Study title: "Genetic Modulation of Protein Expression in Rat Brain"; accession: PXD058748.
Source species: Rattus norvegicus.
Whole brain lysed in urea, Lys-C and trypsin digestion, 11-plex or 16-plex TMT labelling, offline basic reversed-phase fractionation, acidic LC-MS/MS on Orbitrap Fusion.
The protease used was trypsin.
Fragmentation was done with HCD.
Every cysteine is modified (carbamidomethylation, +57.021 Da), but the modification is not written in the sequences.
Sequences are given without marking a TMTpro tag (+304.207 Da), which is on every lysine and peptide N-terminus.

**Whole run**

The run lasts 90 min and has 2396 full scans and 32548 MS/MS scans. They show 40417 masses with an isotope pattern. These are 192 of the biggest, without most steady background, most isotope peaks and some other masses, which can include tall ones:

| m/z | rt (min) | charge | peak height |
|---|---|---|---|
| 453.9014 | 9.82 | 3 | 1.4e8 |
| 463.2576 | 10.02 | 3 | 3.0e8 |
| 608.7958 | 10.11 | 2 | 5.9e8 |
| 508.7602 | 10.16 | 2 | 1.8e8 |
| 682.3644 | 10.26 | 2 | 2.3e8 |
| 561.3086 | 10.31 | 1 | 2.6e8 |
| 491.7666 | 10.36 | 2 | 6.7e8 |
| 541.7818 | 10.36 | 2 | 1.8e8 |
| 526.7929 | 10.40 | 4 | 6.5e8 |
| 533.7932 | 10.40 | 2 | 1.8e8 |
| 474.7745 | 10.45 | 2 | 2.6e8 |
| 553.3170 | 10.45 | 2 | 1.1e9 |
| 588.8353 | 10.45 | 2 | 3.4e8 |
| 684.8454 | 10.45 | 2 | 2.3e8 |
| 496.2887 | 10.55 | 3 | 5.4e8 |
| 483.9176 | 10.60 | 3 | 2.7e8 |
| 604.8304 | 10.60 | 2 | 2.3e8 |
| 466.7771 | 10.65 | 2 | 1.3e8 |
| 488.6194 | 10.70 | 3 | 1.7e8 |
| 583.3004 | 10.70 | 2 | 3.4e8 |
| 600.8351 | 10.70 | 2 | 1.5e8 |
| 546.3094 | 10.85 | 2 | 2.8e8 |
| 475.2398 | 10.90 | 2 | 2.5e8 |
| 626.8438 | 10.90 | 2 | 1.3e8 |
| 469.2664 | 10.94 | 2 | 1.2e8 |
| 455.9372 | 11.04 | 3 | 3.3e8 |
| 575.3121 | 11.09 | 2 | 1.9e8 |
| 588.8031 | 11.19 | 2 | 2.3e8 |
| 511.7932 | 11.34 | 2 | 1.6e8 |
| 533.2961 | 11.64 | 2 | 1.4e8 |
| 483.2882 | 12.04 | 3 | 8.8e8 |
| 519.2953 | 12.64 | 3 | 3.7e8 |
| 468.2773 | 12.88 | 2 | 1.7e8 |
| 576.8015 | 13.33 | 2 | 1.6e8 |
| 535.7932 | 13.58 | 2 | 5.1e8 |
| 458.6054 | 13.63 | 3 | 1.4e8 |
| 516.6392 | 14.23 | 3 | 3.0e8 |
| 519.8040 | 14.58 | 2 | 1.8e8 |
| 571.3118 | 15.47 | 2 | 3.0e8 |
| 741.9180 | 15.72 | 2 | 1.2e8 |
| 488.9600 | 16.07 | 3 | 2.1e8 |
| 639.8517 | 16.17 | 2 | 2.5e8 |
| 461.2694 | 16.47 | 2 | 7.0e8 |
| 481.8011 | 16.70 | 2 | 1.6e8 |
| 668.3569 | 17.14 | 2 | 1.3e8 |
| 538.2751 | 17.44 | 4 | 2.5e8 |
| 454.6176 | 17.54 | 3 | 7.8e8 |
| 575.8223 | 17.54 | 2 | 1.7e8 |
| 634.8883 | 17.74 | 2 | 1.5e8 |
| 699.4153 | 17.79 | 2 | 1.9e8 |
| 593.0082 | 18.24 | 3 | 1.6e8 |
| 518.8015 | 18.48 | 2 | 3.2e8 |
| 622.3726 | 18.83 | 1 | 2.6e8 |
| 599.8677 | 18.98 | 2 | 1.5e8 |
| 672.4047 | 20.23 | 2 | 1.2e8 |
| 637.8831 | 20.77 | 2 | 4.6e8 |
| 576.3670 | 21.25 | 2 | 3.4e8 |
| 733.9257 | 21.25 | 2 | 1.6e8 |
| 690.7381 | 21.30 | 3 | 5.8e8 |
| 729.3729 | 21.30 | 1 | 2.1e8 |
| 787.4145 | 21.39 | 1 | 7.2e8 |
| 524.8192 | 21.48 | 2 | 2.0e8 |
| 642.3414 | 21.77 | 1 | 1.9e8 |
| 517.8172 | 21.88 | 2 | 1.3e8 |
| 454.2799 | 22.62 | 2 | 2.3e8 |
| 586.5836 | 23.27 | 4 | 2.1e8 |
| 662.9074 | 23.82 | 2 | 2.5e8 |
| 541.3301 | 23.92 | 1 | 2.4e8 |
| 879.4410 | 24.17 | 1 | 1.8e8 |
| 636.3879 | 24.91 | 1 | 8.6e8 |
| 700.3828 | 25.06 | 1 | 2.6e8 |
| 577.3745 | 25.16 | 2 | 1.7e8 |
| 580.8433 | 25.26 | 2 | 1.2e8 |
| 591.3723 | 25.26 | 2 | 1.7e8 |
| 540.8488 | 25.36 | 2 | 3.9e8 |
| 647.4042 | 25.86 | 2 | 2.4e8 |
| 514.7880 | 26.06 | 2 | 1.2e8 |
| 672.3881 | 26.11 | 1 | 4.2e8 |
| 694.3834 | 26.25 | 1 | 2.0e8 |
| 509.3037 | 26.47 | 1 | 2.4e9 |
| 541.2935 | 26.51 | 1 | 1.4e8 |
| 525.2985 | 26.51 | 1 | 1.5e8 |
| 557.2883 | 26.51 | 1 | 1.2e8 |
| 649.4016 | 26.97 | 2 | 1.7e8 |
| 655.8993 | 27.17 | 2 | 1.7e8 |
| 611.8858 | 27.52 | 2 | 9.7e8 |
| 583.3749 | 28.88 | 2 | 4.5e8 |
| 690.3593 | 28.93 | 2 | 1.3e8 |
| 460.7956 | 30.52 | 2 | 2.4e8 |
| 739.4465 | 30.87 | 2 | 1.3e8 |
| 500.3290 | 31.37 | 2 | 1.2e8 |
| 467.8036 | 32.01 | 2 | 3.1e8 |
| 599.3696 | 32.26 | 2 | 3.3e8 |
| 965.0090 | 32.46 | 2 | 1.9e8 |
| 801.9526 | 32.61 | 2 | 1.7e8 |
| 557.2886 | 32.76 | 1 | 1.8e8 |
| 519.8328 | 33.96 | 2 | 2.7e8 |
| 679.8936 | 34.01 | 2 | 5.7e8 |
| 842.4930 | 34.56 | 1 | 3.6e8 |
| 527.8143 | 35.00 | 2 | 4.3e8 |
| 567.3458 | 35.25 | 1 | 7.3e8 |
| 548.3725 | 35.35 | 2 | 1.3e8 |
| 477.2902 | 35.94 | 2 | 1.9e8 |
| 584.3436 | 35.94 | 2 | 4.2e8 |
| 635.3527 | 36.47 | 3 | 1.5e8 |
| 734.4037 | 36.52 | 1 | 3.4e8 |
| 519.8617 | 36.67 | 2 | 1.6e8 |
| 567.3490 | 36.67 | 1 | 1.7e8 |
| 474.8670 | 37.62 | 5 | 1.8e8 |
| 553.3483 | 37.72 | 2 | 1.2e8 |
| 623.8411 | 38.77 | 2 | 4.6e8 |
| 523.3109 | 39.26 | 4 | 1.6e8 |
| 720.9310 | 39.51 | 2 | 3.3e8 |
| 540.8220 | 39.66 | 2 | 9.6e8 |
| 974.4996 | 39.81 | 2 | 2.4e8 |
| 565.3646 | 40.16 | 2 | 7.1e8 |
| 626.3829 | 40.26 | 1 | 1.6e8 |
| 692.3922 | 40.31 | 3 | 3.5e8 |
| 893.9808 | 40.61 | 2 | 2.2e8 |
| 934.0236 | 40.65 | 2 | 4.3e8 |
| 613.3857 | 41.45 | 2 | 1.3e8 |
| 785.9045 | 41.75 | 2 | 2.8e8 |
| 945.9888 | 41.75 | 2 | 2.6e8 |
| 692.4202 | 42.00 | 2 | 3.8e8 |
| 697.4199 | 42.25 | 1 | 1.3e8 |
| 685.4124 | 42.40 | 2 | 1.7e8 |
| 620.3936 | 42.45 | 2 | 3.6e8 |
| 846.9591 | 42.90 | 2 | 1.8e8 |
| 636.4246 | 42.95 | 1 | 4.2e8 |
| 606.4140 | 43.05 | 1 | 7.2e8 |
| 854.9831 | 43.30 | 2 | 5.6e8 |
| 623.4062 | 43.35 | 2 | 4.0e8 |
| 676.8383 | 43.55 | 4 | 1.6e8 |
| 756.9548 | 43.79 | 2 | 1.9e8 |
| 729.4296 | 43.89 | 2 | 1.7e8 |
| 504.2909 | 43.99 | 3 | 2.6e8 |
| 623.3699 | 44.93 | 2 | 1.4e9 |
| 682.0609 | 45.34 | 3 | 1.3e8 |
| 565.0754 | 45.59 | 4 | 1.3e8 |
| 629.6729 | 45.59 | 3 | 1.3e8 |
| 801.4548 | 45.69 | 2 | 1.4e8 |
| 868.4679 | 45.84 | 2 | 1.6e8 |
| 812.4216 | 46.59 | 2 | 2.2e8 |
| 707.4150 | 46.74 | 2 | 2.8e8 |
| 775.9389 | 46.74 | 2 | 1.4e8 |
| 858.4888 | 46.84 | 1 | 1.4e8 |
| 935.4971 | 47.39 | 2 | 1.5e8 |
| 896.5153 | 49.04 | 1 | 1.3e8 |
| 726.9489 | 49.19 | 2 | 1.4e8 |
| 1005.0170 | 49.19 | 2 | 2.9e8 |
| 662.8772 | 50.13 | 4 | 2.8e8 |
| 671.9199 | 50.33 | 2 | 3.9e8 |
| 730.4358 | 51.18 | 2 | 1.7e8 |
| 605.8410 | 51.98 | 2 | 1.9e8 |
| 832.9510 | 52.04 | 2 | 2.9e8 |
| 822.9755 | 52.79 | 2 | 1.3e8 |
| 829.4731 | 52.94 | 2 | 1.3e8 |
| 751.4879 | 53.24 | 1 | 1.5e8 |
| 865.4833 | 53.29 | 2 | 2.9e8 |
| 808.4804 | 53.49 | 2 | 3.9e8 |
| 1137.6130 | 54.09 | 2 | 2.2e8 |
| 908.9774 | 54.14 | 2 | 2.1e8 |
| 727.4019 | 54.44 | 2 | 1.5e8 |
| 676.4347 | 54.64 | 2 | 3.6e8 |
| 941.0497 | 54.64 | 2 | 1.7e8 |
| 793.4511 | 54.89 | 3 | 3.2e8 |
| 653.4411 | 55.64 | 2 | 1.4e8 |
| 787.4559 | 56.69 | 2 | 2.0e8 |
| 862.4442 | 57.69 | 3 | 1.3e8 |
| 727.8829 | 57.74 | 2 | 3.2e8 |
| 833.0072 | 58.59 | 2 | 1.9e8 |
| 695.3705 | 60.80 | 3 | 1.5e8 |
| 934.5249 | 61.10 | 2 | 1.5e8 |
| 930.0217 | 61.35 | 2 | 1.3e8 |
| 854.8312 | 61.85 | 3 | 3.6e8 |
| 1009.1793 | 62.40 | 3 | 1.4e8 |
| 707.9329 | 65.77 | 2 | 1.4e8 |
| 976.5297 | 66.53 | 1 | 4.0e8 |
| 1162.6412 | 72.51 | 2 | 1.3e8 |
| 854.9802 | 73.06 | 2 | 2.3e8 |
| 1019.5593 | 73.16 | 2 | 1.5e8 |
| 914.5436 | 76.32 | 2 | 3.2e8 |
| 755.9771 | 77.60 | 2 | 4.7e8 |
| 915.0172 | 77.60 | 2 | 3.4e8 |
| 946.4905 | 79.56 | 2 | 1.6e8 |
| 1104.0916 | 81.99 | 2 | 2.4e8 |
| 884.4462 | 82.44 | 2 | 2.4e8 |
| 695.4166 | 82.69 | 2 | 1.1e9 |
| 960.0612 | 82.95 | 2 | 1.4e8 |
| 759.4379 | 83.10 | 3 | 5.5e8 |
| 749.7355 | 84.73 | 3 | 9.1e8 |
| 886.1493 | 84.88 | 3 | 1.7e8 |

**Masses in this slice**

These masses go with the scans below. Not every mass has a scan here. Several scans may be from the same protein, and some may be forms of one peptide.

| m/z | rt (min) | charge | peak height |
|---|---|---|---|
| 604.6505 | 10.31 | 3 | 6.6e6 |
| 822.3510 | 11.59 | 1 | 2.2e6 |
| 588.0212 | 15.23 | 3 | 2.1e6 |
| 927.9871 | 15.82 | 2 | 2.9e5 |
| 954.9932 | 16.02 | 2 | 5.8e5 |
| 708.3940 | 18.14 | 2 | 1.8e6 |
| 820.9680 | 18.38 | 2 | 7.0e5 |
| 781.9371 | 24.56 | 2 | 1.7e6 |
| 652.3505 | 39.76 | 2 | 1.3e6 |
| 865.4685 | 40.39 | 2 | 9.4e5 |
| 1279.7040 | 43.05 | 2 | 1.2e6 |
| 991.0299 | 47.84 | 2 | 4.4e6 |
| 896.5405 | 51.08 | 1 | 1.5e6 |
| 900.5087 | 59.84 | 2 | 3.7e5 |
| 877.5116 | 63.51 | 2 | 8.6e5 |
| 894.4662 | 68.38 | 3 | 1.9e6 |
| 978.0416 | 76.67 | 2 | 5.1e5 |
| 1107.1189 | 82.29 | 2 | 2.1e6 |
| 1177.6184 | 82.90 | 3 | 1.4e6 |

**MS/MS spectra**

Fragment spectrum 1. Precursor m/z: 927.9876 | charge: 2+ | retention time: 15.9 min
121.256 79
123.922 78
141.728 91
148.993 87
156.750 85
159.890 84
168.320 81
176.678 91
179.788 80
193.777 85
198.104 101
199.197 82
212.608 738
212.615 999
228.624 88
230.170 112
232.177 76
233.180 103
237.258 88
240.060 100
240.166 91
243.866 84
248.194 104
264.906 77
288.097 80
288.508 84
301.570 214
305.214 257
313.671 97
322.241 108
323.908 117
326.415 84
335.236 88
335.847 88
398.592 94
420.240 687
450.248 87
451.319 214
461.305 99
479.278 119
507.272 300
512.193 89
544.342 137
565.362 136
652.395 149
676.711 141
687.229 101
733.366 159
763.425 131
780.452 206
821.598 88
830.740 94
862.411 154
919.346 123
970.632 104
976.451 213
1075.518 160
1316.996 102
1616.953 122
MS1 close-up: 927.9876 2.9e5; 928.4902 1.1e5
Assignment: DSPEENVQSNK, 0.99
Protein: Trinucleotide repeat containing adaptor 6A (Tnrc6a, A0A8I6GAR2)
Ions assigned:
m/z 451.32: y1
m/z 565.36: y2
m/z 652.40: y3
m/z 780.45: y4
m/z 420.24: b1
m/z 507.27: b2
m/z 733.37: b4
m/z 862.41: b5
m/z 976.45: b6
m/z 1075.52: b7
m/z 763.43: y4-NH3
m/z 479.28: a2
m/z 305.21: whole tag

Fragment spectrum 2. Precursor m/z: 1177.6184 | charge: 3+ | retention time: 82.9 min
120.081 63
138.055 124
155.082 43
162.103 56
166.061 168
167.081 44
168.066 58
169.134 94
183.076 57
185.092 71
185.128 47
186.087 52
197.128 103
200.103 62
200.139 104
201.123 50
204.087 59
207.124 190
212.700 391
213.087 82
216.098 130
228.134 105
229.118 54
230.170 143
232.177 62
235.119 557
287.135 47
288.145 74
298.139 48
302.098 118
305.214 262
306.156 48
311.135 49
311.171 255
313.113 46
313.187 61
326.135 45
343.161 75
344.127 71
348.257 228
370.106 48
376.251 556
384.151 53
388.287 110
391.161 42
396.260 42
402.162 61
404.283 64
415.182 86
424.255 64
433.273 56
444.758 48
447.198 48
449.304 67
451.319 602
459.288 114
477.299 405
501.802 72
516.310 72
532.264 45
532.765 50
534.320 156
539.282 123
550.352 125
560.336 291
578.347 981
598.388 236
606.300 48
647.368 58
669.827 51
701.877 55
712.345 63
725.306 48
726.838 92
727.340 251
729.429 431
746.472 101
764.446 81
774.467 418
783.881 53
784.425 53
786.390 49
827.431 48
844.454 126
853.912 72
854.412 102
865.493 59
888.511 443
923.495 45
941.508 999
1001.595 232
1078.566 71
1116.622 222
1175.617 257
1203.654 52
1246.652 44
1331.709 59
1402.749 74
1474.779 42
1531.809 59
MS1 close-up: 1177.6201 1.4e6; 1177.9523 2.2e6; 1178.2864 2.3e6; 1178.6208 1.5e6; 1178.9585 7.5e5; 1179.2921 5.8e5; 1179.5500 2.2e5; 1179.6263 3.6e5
Assignment: ATTPVNIDSQAQLADDILNAPHPDMFK, 0.99
Protein: Regulator of G-protein signaling 12 (Rgs12, O08774)
Ions assigned:
m/z 451.32: y1
m/z 598.39: y2
m/z 729.43: y3
m/z 844.45: y4
m/z 941.51: y5
m/z 1078.57: y6
m/z 1175.62: y7
m/z 1246.65: y8
m/z 376.25: b1
m/z 477.30: b2
m/z 578.35: b3
m/z 774.47: b5
m/z 888.51: b6
m/z 1001.60: b7
m/z 1116.62: b8
m/z 1203.65: b9
m/z 1331.71: b10
m/z 1402.75: b11
m/z 827.43: y4-NH3
m/z 923.50: y5-H2O
m/z 459.29: b2-H2O
m/z 560.34: b3-H2O
m/z 348.26: a1
m/z 449.30: a2
m/z 550.35: a3
m/z 746.47: a5
m/z 169.13: internal-PV-CO
m/z 185.09: internal-PD-CO
m/z 185.13: internal-LA
m/z 186.09: internal-NA
m/z 197.13: internal-PV
m/z 200.10: internal-QA
m/z 200.14: internal-NI-CO
m/z 201.12: internal-ID-CO
m/z 207.12: internal-PH-CO
m/z 213.09: internal-PD
m/z 216.10: internal-SQ
m/z 228.13: internal-NI
m/z 229.12: internal-ID
m/z 235.12: internal-PH
m/z 287.14: internal-SQA
m/z 302.10: internal-ADD
m/z 306.16: internal-APH
m/z 311.17: internal-PVN
m/z 313.19: internal-AQL
m/z 343.16: internal-NID
m/z 344.13: internal-PDM
m/z 402.16: internal-DSQA
m/z 415.18: internal-LADD
m/z 424.26: internal-PVNI
m/z 447.20: internal-PHPD
m/z 539.28: internal-PVNID
m/z 725.31: internal-PHPDMF
m/z 120.08: imm. F
m/z 305.21: whole tag

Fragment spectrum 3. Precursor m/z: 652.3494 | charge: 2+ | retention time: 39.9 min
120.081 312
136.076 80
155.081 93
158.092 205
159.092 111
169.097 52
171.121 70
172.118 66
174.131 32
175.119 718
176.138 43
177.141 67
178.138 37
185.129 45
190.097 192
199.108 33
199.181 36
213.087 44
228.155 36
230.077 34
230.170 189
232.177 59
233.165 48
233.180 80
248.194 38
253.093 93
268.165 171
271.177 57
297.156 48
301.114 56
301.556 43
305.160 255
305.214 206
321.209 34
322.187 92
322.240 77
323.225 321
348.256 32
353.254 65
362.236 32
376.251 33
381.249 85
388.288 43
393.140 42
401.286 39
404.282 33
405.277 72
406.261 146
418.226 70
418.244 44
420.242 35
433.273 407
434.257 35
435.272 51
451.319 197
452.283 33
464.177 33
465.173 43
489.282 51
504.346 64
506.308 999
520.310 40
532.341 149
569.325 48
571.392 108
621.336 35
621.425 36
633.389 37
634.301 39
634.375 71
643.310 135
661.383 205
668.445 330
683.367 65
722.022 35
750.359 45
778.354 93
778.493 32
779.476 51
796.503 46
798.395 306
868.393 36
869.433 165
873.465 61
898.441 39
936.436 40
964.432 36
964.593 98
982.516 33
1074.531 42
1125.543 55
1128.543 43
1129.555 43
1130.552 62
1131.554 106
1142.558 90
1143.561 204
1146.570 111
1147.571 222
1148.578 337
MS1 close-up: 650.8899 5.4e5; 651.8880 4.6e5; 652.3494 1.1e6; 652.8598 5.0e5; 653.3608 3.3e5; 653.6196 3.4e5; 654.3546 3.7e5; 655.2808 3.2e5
Assignment: TYNDALFR, 0.99
Protein: Claudin domain containing 1 (Cldnd1, G3V674)
Ions assigned:
m/z 175.12: y1
m/z 322.19: y2
m/z 435.27: y3
m/z 506.31: y4
m/z 621.34: y5
m/z 898.44: y7
m/z 406.26: b1
m/z 569.33: b2
m/z 683.37: b3
m/z 798.40: b4
m/z 869.43: b5
m/z 982.52: b6
m/z 158.09: y1-NH3
m/z 305.16: y2-NH3
m/z 418.24: y3-NH3
m/z 489.28: y4-NH3
m/z 301.11: internal-NDA
m/z 393.14: internal-YND
m/z 464.18: internal-YNDA
m/z 120.08: imm. F
m/z 136.08: imm. Y
m/z 305.21: whole tag

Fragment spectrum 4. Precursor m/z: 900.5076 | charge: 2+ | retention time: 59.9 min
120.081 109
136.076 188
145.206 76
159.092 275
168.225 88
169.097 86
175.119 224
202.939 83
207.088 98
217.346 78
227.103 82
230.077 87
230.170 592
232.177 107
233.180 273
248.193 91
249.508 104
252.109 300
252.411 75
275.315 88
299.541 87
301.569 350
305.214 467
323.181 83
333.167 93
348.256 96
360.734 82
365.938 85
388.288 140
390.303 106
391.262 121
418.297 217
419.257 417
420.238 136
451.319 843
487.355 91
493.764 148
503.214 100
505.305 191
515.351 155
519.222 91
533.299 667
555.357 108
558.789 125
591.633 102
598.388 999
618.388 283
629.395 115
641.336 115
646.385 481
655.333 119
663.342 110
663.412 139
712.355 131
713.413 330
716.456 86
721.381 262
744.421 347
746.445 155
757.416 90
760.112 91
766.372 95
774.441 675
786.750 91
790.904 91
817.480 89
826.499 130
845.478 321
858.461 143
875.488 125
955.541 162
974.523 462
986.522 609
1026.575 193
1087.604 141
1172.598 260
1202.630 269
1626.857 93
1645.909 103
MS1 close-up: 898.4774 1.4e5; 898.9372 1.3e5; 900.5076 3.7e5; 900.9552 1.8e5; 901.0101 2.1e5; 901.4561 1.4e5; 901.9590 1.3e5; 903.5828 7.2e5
Assignment: NNLQAELDFK, 0.99
Protein: Oxysterol-binding protein (Osbpl5, A0A8I5ZYG1)
Ions assigned:
m/z 451.32: y1
m/z 598.39: y2
m/z 713.41: y3
m/z 826.50: y4
m/z 955.54: y5
m/z 1026.58: y6
m/z 419.26: b1
m/z 533.30: b2
m/z 646.39: b3
m/z 774.44: b4
m/z 845.48: b5
m/z 974.52: b6
m/z 1087.60: b7
m/z 1202.63: b8
m/z 757.42: b4-NH3
m/z 391.26: a1
m/z 505.31: a2
m/z 618.39: a3
m/z 746.45: a4
m/z 817.48: a5
m/z 120.08: imm. F
m/z 305.21: whole tag

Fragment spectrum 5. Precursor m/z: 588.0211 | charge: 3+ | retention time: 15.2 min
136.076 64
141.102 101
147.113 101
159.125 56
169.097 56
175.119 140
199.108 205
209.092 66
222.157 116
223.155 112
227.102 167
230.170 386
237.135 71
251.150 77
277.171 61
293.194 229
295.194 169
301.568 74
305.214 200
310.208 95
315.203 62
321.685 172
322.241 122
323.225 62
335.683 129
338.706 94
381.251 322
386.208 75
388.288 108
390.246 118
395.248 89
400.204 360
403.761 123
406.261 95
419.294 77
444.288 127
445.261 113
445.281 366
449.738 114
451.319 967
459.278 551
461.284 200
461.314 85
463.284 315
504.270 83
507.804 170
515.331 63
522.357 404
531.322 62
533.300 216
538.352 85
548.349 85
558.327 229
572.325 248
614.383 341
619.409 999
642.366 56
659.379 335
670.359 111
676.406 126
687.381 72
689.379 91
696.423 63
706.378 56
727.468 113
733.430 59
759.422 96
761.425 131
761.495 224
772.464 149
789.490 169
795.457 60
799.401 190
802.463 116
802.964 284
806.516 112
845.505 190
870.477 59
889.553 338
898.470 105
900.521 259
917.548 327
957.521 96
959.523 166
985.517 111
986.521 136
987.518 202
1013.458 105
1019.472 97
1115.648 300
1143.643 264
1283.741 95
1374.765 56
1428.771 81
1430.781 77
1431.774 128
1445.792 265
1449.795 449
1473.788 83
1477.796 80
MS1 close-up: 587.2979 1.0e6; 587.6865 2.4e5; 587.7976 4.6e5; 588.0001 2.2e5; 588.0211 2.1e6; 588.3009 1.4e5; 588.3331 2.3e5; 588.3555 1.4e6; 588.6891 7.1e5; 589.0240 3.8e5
Assignment: RSQLQPEPAK, 0.99
Protein: ERC protein 2 (Erc2, Q8K3M6)
Ions assigned:
m/z 451.32: y1
m/z 522.36: y2
m/z 619.41: y3
m/z 310.21: y3(2+)
m/z 845.51: y5
m/z 461.31: b1
m/z 548.35: b2
m/z 676.41: b3
m/z 338.71: b3(2+)
m/z 789.49: b4
m/z 395.25: b4(2+)
m/z 917.55: b5
m/z 459.28: b5(2+)
m/z 507.80: b6(2+)
m/z 1143.64: b7
m/z 572.33: b7(2+)
m/z 642.37: y9-H2O(2+)
m/z 531.32: b2-NH3
m/z 659.38: b3-NH3
m/z 772.46: b4-NH3
m/z 900.52: b5-NH3
m/z 761.50: a4
m/z 889.55: a5
m/z 1115.65: a7
m/z 305.21: whole tag

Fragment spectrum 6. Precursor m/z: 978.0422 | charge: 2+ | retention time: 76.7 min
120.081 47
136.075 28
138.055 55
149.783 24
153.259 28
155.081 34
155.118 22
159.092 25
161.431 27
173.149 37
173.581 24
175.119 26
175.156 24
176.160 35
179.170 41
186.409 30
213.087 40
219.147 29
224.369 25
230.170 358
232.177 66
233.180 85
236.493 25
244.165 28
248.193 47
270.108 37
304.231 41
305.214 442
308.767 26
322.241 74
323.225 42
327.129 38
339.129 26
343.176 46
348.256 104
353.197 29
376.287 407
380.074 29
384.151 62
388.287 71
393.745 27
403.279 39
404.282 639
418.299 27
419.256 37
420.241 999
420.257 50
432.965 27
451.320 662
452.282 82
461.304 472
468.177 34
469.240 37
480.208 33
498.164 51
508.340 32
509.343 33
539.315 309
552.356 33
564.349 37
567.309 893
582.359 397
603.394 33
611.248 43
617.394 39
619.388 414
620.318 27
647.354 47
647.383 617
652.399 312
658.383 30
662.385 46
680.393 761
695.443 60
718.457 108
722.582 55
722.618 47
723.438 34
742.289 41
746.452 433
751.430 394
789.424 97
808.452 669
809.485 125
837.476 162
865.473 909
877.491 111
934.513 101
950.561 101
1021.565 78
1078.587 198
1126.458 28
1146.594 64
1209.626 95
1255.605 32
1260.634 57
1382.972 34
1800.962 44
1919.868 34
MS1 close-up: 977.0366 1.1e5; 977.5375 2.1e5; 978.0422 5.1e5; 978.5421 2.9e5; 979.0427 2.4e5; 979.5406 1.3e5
Assignment: VGWVMGPDNIMK, 0.99
Protein: Kynurenine--oxoglutarate transaminase 1 (Kyat1, Q08415)
Ions assigned:
m/z 451.32: y1
m/z 582.36: y2
m/z 695.44: y3
m/z 809.49: y4
m/z 1021.57: y6
m/z 1078.59: y7
m/z 1209.63: y8
m/z 404.28: b1
m/z 461.30: b2
m/z 647.38: b3
m/z 746.45: b4
m/z 877.49: b5
m/z 934.51: b6
m/z 1146.59: b8
m/z 1260.63: b9
m/z 564.35: y2-H2O
m/z 376.29: a1
m/z 619.39: a3
m/z 718.46: a4
m/z 270.11: internal-GPD
m/z 327.13: internal-PDN
m/z 343.18: internal-GWV
m/z 384.15: internal-GPDN
m/z 159.09: imm. W
m/z 305.21: whole tag

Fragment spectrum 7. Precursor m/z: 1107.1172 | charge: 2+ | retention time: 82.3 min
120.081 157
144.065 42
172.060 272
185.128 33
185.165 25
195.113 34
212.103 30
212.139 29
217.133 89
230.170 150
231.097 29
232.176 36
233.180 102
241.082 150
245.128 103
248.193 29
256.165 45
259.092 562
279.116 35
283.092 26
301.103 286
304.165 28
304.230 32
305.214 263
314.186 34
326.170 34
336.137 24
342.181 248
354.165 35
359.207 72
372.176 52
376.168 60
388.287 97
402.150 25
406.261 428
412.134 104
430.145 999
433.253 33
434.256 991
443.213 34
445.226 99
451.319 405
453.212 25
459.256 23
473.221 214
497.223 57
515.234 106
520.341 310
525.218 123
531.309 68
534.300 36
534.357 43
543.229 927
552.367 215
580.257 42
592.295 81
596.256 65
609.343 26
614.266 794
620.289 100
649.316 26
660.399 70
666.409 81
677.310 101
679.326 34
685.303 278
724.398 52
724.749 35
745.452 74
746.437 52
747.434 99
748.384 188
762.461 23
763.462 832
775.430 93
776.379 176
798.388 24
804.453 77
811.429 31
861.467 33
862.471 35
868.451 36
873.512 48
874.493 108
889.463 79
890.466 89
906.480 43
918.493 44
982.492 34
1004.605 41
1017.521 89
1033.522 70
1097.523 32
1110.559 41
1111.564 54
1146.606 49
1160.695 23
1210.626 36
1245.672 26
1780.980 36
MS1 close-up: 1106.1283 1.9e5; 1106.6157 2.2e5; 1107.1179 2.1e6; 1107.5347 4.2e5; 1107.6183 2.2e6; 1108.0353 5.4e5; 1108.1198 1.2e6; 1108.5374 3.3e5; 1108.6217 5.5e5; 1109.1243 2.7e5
Assignment: EPPFMFGVLQPNTK, 0.99
Protein: Adipocyte plasma membrane-associated protein (Apmap, Q7TP48)
Ions assigned:
m/z 451.32: y1
m/z 552.37: y2
m/z 666.41: y3
m/z 763.46: y4
m/z 1004.61: y6
m/z 1160.70: y8
m/z 434.26: b1
m/z 531.31: b2
m/z 775.43: b4
m/z 1110.56: b7
m/z 534.36: y2-H2O
m/z 745.45: y4-H2O
m/z 746.44: y4-NH3
m/z 873.51: y5-H2O
m/z 874.49: y5-NH3
m/z 406.26: a1
m/z 747.43: a4
m/z 304.17: internal-FGV
m/z 336.14: internal-MFG
m/z 342.18: internal-PPF
m/z 376.17: internal-PFM
m/z 473.22: internal-PPFM
m/z 580.26: internal-PFMFG
m/z 620.29: internal-PPFMF
m/z 677.31: internal-PPFMFG
m/z 679.33: internal-PFMFGV
m/z 120.08: imm. F
m/z 305.21: whole tag
m/z 1111.56: b7 13C

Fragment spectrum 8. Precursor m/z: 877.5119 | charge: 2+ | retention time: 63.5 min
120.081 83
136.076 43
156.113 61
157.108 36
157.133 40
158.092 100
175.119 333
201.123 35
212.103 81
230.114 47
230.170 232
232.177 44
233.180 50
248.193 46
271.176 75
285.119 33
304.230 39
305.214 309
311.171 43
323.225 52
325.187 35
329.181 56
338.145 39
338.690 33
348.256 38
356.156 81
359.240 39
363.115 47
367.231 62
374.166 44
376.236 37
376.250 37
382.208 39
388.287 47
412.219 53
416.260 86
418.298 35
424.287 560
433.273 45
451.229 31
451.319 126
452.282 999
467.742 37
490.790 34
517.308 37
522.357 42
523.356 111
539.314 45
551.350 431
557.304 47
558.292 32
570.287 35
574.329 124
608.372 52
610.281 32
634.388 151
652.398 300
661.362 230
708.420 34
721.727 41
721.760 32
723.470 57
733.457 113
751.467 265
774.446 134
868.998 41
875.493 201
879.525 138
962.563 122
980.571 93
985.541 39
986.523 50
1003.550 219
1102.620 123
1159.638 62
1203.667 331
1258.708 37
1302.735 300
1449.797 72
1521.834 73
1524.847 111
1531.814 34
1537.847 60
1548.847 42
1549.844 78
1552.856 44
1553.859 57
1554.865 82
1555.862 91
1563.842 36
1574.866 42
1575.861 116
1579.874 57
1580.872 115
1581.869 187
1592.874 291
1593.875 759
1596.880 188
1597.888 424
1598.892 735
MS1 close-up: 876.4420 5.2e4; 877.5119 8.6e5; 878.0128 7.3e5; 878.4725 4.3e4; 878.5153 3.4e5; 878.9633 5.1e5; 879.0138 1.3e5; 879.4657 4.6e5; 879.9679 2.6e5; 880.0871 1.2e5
Assignment: FVTVQTISGTGALR, 0.99
Protein: Aspartate aminotransferase, mitochondrial (Got2, P00507)
Ions assigned:
m/z 175.12: y1
m/z 359.24: y3
m/z 416.26: y4
m/z 517.31: y5
m/z 574.33: y6
m/z 661.36: y7
m/z 774.45: y8
m/z 875.49: y9
m/z 1003.55: y10
m/z 1102.62: y11
m/z 1203.67: y12
m/z 1302.74: y13
m/z 452.28: b1
m/z 551.35: b2
m/z 652.40: b3
m/z 751.47: b4
m/z 879.53: b5
m/z 980.57: b6
m/z 157.11: y1-H2O
m/z 158.09: y1-NH3
m/z 271.18: y2-NH3
m/z 557.30: y6-NH3
m/z 985.54: y10-H2O
m/z 986.52: y10-NH3
m/z 634.39: b3-H2O
m/z 733.46: b4-H2O
m/z 962.56: b6-H2O
m/z 1449.80: b12-NH3
m/z 424.29: a1
m/z 523.36: a2
m/z 723.47: a4
m/z 869.00: parent-NH3(2+)
m/z 201.12: internal-VT
m/z 212.10: internal-QT-H2O
m/z 230.11: internal-QT
m/z 311.17: internal-TVQ-H2O
m/z 329.18: internal-TVQ
m/z 120.08: imm. F
m/z 305.21: whole tag

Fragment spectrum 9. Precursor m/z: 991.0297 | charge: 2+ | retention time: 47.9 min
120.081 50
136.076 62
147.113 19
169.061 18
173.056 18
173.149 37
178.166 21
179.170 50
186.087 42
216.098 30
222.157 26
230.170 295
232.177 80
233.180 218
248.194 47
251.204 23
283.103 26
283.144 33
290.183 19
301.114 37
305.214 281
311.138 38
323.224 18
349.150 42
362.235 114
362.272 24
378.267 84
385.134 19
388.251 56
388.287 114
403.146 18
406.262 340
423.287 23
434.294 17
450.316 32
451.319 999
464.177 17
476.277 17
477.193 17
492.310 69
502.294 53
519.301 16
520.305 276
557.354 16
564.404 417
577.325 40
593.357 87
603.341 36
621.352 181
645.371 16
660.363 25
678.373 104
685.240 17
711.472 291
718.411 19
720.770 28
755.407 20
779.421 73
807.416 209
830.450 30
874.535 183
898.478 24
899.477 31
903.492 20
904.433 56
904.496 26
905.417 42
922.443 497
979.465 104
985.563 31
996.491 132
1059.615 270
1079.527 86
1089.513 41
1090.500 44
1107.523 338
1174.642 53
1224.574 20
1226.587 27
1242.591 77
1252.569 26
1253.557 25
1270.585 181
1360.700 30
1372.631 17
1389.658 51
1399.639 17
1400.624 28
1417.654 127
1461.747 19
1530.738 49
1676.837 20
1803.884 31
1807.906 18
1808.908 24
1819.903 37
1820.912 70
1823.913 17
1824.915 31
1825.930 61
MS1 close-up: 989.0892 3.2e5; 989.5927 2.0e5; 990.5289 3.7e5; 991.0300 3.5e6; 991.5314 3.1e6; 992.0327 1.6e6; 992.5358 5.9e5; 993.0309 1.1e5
Assignment: TNTGEDGQYFLK, 0.99
Protein: RNA-binding protein Nova-1 (Nova1, Q80WA4)
Ions assigned:
m/z 451.32: y1
m/z 564.40: y2
m/z 711.47: y3
m/z 874.54: y4
m/z 1059.62: y6
m/z 1174.64: y7
m/z 1360.70: y9
m/z 1461.75: y10
m/z 406.26: b1
m/z 520.31: b2
m/z 621.35: b3
m/z 678.37: b4
m/z 807.42: b5
m/z 922.44: b6
m/z 979.47: b7
m/z 1107.52: b8
m/z 1270.59: b9
m/z 1417.65: b10
m/z 1530.74: b11
m/z 434.29: y1-NH3
m/z 985.56: y5-NH3
m/z 502.29: b2-H2O
m/z 603.34: b3-H2O
m/z 660.36: b4-H2O
m/z 904.43: b6-H2O
m/z 905.42: b6-NH3
m/z 1089.51: b8-H2O
m/z 1090.50: b8-NH3
m/z 1252.57: b9-H2O
m/z 1253.56: b9-NH3
m/z 1399.64: b10-H2O
m/z 1400.62: b10-NH3
m/z 378.27: a1
m/z 492.31: a2
m/z 593.36: a3
m/z 779.42: a5
m/z 1079.53: a8
m/z 1242.59: a9
m/z 1389.66: a10
m/z 173.06: internal-DG
m/z 186.09: internal-GQ
m/z 216.10: internal-NT
m/z 283.14: internal-YF-CO
m/z 301.11: internal-DGQ
m/z 311.14: internal-YF
m/z 349.15: internal-GQY
m/z 403.15: internal-TGED
m/z 464.18: internal-DGQY
m/z 120.08: imm. F
m/z 136.08: imm. Y
m/z 305.21: whole tag

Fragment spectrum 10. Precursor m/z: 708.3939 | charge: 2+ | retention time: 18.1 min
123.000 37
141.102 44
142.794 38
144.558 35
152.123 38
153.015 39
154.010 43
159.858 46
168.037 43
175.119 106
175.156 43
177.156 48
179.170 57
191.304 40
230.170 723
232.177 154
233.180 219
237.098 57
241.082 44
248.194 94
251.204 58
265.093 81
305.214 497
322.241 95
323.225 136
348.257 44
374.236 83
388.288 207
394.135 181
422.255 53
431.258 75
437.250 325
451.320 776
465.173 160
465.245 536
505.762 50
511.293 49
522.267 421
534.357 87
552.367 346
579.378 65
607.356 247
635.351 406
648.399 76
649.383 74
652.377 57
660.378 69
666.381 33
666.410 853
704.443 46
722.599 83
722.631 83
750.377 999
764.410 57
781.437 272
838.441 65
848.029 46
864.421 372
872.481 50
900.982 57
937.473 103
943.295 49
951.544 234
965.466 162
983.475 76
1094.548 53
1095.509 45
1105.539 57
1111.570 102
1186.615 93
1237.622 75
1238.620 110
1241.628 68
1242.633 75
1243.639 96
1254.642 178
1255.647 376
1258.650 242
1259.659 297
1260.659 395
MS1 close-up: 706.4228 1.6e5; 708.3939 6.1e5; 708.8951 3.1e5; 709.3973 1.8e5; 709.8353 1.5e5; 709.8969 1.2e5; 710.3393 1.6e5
Assignment: CGLDNTK, 0.99
Protein: Cytoskeleton-associated protein 5 (Ckap5, A0A8I6ALB1)
Ions assigned:
m/z 451.32: y1
m/z 552.37: y2
m/z 666.41: y3
m/z 781.44: y4
m/z 951.54: y6
m/z 465.25: b1
m/z 522.27: b2
m/z 635.35: b3
m/z 750.38: b4
m/z 864.42: b5
m/z 965.47: b6
m/z 534.36: y2-H2O
m/z 648.40: y3-H2O
m/z 649.38: y3-NH3
m/z 764.41: y4-NH3
m/z 437.25: a1
m/z 607.36: a3
m/z 937.47: a6
m/z 305.21: whole tag

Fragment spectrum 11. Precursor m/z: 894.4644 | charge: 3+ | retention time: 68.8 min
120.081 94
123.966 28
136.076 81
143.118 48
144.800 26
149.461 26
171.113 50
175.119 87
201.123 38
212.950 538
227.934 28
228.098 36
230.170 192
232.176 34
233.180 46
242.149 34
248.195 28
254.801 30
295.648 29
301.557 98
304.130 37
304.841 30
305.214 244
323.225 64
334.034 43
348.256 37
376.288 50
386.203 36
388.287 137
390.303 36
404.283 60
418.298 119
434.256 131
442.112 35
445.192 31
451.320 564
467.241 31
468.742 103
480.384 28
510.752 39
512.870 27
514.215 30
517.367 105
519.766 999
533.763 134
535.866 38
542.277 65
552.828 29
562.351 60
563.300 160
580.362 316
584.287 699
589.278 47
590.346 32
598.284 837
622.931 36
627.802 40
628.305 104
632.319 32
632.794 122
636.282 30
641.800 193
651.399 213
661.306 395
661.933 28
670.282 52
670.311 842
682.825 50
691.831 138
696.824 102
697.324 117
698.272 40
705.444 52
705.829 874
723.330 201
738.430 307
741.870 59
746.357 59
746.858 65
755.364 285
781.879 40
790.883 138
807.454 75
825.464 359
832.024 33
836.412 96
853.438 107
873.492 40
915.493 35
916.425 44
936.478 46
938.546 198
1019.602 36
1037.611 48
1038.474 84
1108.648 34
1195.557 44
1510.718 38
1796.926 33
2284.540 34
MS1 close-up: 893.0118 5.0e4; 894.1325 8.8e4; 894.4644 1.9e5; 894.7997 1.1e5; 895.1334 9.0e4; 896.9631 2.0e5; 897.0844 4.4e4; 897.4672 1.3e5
Assignment: EECLM(ox)FESGAVAVLSSAEK, 0.90
Protein: Synaptojanin-1 (Synj1, Q62910)
Ions assigned:
m/z 451.32: y1
m/z 580.36: y2
m/z 651.40: y3
m/z 738.43: y4
m/z 825.46: y5
m/z 938.55: y6
m/z 1037.61: y7
m/z 1108.65: y8
m/z 434.26: b1
m/z 563.30: b2
m/z 723.33: b3
m/z 836.41: b4
m/z 562.35: y2-H2O
m/z 807.45: y5-H2O
m/z 1019.60: y7-H2O
m/z 1195.56: b7-CH4SO
m/z 242.15: internal-AVA
m/z 120.08: imm. F
m/z 305.21: whole tag

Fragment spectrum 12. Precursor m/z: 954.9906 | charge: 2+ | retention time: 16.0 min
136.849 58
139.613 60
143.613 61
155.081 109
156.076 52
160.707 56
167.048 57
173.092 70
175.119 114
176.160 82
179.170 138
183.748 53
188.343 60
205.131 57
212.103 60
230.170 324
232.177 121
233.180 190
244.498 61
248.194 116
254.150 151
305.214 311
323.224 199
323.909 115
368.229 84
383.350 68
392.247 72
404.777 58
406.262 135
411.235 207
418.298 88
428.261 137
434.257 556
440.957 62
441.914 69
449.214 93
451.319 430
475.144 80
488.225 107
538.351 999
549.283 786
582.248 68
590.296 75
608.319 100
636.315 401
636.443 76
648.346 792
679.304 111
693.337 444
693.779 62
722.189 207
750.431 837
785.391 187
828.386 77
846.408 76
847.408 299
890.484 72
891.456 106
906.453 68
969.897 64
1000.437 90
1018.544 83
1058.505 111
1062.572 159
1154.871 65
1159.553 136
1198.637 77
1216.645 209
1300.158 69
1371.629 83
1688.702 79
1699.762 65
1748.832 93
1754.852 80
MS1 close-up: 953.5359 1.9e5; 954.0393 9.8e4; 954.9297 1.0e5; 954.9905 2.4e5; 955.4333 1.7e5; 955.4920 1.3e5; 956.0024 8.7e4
Assignment: EDSGPGPGGTPDSK, 0.99
Protein: E3 ubiquitin-protein ligase BRE1B (Rnf40, Q8CJB9)
Ions assigned:
m/z 451.32: y1
m/z 538.35: y2
m/z 750.43: y4
m/z 1062.57: y8
m/z 1216.65: y10
m/z 434.26: b1
m/z 549.28: b2
m/z 636.32: b3
m/z 693.34: b4
m/z 847.41: b6
m/z 1058.51: b9
m/z 1159.55: b10
m/z 1371.63: b12
m/z 890.48: y6-H2O
m/z 1198.64: y10-H2O
m/z 406.26: a1
m/z 608.32: a3
m/z 155.08: internal-GP
m/z 212.10: internal-GPG
m/z 305.21: whole tag

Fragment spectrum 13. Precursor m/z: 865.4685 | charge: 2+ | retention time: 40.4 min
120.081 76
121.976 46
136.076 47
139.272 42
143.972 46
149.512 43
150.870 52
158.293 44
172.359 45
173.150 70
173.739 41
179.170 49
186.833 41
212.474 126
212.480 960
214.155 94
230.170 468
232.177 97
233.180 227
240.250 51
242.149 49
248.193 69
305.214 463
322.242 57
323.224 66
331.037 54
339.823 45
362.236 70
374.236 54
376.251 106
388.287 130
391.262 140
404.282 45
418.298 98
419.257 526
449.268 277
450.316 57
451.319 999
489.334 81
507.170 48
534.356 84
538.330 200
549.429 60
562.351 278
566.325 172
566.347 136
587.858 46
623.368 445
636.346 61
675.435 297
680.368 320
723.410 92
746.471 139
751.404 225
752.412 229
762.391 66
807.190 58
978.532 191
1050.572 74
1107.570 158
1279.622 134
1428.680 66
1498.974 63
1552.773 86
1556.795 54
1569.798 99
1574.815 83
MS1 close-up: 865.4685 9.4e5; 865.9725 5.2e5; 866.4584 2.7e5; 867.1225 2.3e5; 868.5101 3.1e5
Assignment: NFNANLEGDK, 0.99
Protein: Receptor-type tyrosine-protein phosphatase C (Ptprc, P04157)
Ions assigned:
m/z 451.32: y1
m/z 566.35: y2
m/z 623.37: y3
m/z 752.41: y4
m/z 1050.57: y7
m/z 419.26: b1
m/z 566.33: b2
m/z 680.37: b3
m/z 751.40: b4
m/z 978.53: b6
m/z 1107.57: b7
m/z 1279.62: b9
m/z 391.26: a1
m/z 538.33: a2
m/z 723.41: a4
m/z 120.08: imm. F
m/z 305.21: whole tag

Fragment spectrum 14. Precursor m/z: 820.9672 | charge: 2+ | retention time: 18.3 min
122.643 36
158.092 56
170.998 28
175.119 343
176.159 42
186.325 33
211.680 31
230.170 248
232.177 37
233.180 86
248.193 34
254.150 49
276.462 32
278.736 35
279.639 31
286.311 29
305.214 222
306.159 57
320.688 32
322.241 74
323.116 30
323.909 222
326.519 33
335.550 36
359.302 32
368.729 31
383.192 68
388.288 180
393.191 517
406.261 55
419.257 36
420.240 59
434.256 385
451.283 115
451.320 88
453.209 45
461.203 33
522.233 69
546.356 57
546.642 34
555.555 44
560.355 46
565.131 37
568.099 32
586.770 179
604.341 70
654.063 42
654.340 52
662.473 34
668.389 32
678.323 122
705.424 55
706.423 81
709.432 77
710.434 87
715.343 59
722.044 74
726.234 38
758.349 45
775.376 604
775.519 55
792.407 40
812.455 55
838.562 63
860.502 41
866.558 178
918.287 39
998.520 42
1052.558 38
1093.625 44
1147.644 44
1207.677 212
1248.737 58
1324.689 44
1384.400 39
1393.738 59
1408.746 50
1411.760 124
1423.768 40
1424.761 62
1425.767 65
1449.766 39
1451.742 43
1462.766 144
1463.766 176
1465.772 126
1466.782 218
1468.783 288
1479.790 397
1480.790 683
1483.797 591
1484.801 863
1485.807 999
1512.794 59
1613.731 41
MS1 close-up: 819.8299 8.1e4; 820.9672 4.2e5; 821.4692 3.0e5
Assignment: EKPGVESMR, 0.99
Protein: Nck-associated protein 1 (Nckap1, P55161)
Ions assigned:
m/z 175.12: y1
m/z 306.16: y2
m/z 393.19: y3
m/z 522.23: y4
m/z 678.32: y6
m/z 775.38: y7
m/z 1207.68: y8
m/z 604.34: y8(2+)
m/z 434.26: b1
m/z 866.56: b2
m/z 560.36: b5(2+)
m/z 1248.74: b6
m/z 668.39: b7(2+)
m/z 158.09: y1-NH3
m/z 758.35: y7-NH3
m/z 406.26: a1
m/z 838.56: a2
m/z 812.46: parent-NH3(2+)
m/z 254.15: internal-PGV
m/z 383.19: internal-PGVE
m/z 305.21: whole tag

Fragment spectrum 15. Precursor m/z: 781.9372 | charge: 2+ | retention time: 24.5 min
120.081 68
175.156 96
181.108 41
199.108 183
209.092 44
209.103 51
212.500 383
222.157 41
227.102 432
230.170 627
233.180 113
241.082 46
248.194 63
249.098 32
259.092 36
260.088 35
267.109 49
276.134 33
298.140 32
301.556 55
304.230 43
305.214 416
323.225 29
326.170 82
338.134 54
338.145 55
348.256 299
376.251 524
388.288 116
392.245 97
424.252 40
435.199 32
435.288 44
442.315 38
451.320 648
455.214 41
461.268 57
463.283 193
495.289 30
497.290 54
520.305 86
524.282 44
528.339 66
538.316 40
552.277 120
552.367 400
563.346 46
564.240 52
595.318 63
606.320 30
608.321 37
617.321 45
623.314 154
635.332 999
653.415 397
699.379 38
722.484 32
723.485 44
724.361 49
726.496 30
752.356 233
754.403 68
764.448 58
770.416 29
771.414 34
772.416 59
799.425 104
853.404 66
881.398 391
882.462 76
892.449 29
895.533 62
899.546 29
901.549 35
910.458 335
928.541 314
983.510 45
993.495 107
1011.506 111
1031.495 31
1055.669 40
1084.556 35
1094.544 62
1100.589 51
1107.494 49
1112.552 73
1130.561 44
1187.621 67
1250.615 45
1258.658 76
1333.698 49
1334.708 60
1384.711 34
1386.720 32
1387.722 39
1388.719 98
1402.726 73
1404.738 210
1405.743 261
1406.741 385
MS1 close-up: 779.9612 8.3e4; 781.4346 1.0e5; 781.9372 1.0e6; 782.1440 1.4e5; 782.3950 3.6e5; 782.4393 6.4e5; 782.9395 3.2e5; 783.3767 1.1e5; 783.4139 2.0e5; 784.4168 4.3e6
Assignment: ASGDFQTTK, 0.99
Protein: Integrin subunit alpha V (Itgav, F1LZX9)
Ions assigned:
m/z 451.32: y1
m/z 552.37: y2
m/z 653.42: y3
m/z 928.54: y5
m/z 1100.59: y7
m/z 1187.62: y8
m/z 376.25: b1
m/z 463.28: b2
m/z 520.31: b3
m/z 635.33: b4
m/z 910.46: b6
m/z 1011.51: b7
m/z 1112.55: b8
m/z 764.45: y4-NH3
m/z 617.32: b4-H2O
m/z 892.45: b6-H2O
m/z 993.50: b7-H2O
m/z 1094.54: b8-H2O
m/z 348.26: a1
m/z 435.29: a2
m/z 882.46: a6
m/z 983.51: a7
m/z 1084.56: a8
m/z 260.09: internal-SGD
m/z 276.13: internal-FQ
m/z 120.08: imm. F
m/z 305.21: whole tag

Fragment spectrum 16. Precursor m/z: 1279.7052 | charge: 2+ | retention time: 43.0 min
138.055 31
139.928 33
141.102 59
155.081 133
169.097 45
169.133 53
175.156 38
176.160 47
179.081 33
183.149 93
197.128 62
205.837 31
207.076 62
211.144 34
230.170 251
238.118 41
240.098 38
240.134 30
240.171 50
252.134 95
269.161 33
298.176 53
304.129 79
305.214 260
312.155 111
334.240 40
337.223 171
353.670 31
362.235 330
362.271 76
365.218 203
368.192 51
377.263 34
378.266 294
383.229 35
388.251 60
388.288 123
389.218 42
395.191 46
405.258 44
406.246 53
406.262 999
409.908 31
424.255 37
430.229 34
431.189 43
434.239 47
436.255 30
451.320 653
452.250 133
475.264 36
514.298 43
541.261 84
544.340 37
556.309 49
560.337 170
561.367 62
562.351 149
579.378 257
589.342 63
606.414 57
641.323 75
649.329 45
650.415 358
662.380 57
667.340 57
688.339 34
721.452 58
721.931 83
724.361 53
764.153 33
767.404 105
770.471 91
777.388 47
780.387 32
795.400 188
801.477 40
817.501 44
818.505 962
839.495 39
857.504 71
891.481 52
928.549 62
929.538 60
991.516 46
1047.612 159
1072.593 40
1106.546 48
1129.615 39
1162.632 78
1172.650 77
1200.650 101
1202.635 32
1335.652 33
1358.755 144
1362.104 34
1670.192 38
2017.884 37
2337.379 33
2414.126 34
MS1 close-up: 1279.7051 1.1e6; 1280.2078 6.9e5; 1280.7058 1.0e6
Assignment: TPGPLSSQGAPVDTQPAAQK, 0.99
Protein: Synaptojanin-1 (Synj1, Q62910)
Ions assigned:
m/z 451.32: y1
m/z 579.38: y2
m/z 650.42: y3
m/z 721.45: y4
m/z 818.51: y5
m/z 1047.61: y7
m/z 1162.63: y8
m/z 1358.76: y10
m/z 406.26: b1
m/z 560.34: b3
m/z 770.47: b5
m/z 857.50: b6
m/z 1072.59: b8
m/z 1129.62: b9
m/z 1200.65: b10
m/z 561.37: y2-H2O
m/z 562.35: y2-NH3
m/z 801.48: y5-NH3
m/z 929.54: y6-NH3
m/z 839.50: b6-H2O
m/z 378.27: a1
m/z 1172.65: a10
m/z 141.10: internal-AP-CO
m/z 155.08: internal-PG
m/z 169.10: internal-AP
m/z 169.13: internal-PV-CO
m/z 183.15: internal-PL-CO
m/z 197.13: internal-PV
m/z 211.14: internal-PL
m/z 240.13: internal-PAA
m/z 252.13: internal-PGP
m/z 298.18: internal-PLS
m/z 312.16: internal-PVD
m/z 365.22: internal-PGPL
m/z 368.19: internal-QPAA
m/z 452.25: internal-PGPLS
m/z 541.26: internal-PVDTQ
m/z 305.21: whole tag

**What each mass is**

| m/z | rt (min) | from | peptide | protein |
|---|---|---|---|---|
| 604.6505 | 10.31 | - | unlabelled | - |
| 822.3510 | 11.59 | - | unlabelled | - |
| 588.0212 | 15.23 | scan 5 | RSQLQPEPAK | Erc2 |
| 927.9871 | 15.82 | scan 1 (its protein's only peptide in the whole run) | DSPEENVQSNK | Tnrc6a (rests on one peptide) |
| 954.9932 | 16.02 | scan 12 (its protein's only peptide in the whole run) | EDSGPGPGGTPDSK | Rnf40 (rests on one peptide) |
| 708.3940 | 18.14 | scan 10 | CGLDNTK | Ckap5 |
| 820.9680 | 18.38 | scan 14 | EKPGVESMR | Nckap1 |
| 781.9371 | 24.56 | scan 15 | ASGDFQTTK | Itgav |
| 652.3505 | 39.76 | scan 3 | TYNDALFR | Cldnd1 |
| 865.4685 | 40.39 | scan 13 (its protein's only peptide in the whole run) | NFNANLEGDK | Ptprc (rests on one peptide) |
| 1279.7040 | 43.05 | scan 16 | TPGPLSSQGAPVDTQPAAQK | Synj1 |
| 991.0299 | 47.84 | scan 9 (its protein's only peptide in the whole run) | TNTGEDGQYFLK | Nova1 (rests on one peptide) |
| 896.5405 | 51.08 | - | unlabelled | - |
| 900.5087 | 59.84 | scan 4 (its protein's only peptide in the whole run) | NNLQAELDFK | Osbpl5 (rests on one peptide) |
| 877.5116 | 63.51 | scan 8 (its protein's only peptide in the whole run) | FVTVQTISGTGALR | Got2 (rests on one peptide) |
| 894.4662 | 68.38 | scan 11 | EECLM(ox)FESGAVAVLSSAEK | Synj1 |
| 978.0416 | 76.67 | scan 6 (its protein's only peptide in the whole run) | VGWVMGPDNIMK | Kyat1 (rests on one peptide) |
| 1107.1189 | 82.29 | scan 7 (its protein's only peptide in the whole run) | EPPFMFGVLQPNTK | Apmap (rests on one peptide) |
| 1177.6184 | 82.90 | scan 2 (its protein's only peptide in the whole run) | ATTPVNIDSQAQLADDILNAPHPDMFK | Rgs12 (rests on one peptide) |

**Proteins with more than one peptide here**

- Scans 11 and 16: 2 peptides of Synaptojanin-1 (Synj1, Q62910). These scans cover residues 28-46 and 1075-1094 of its 1574 residues.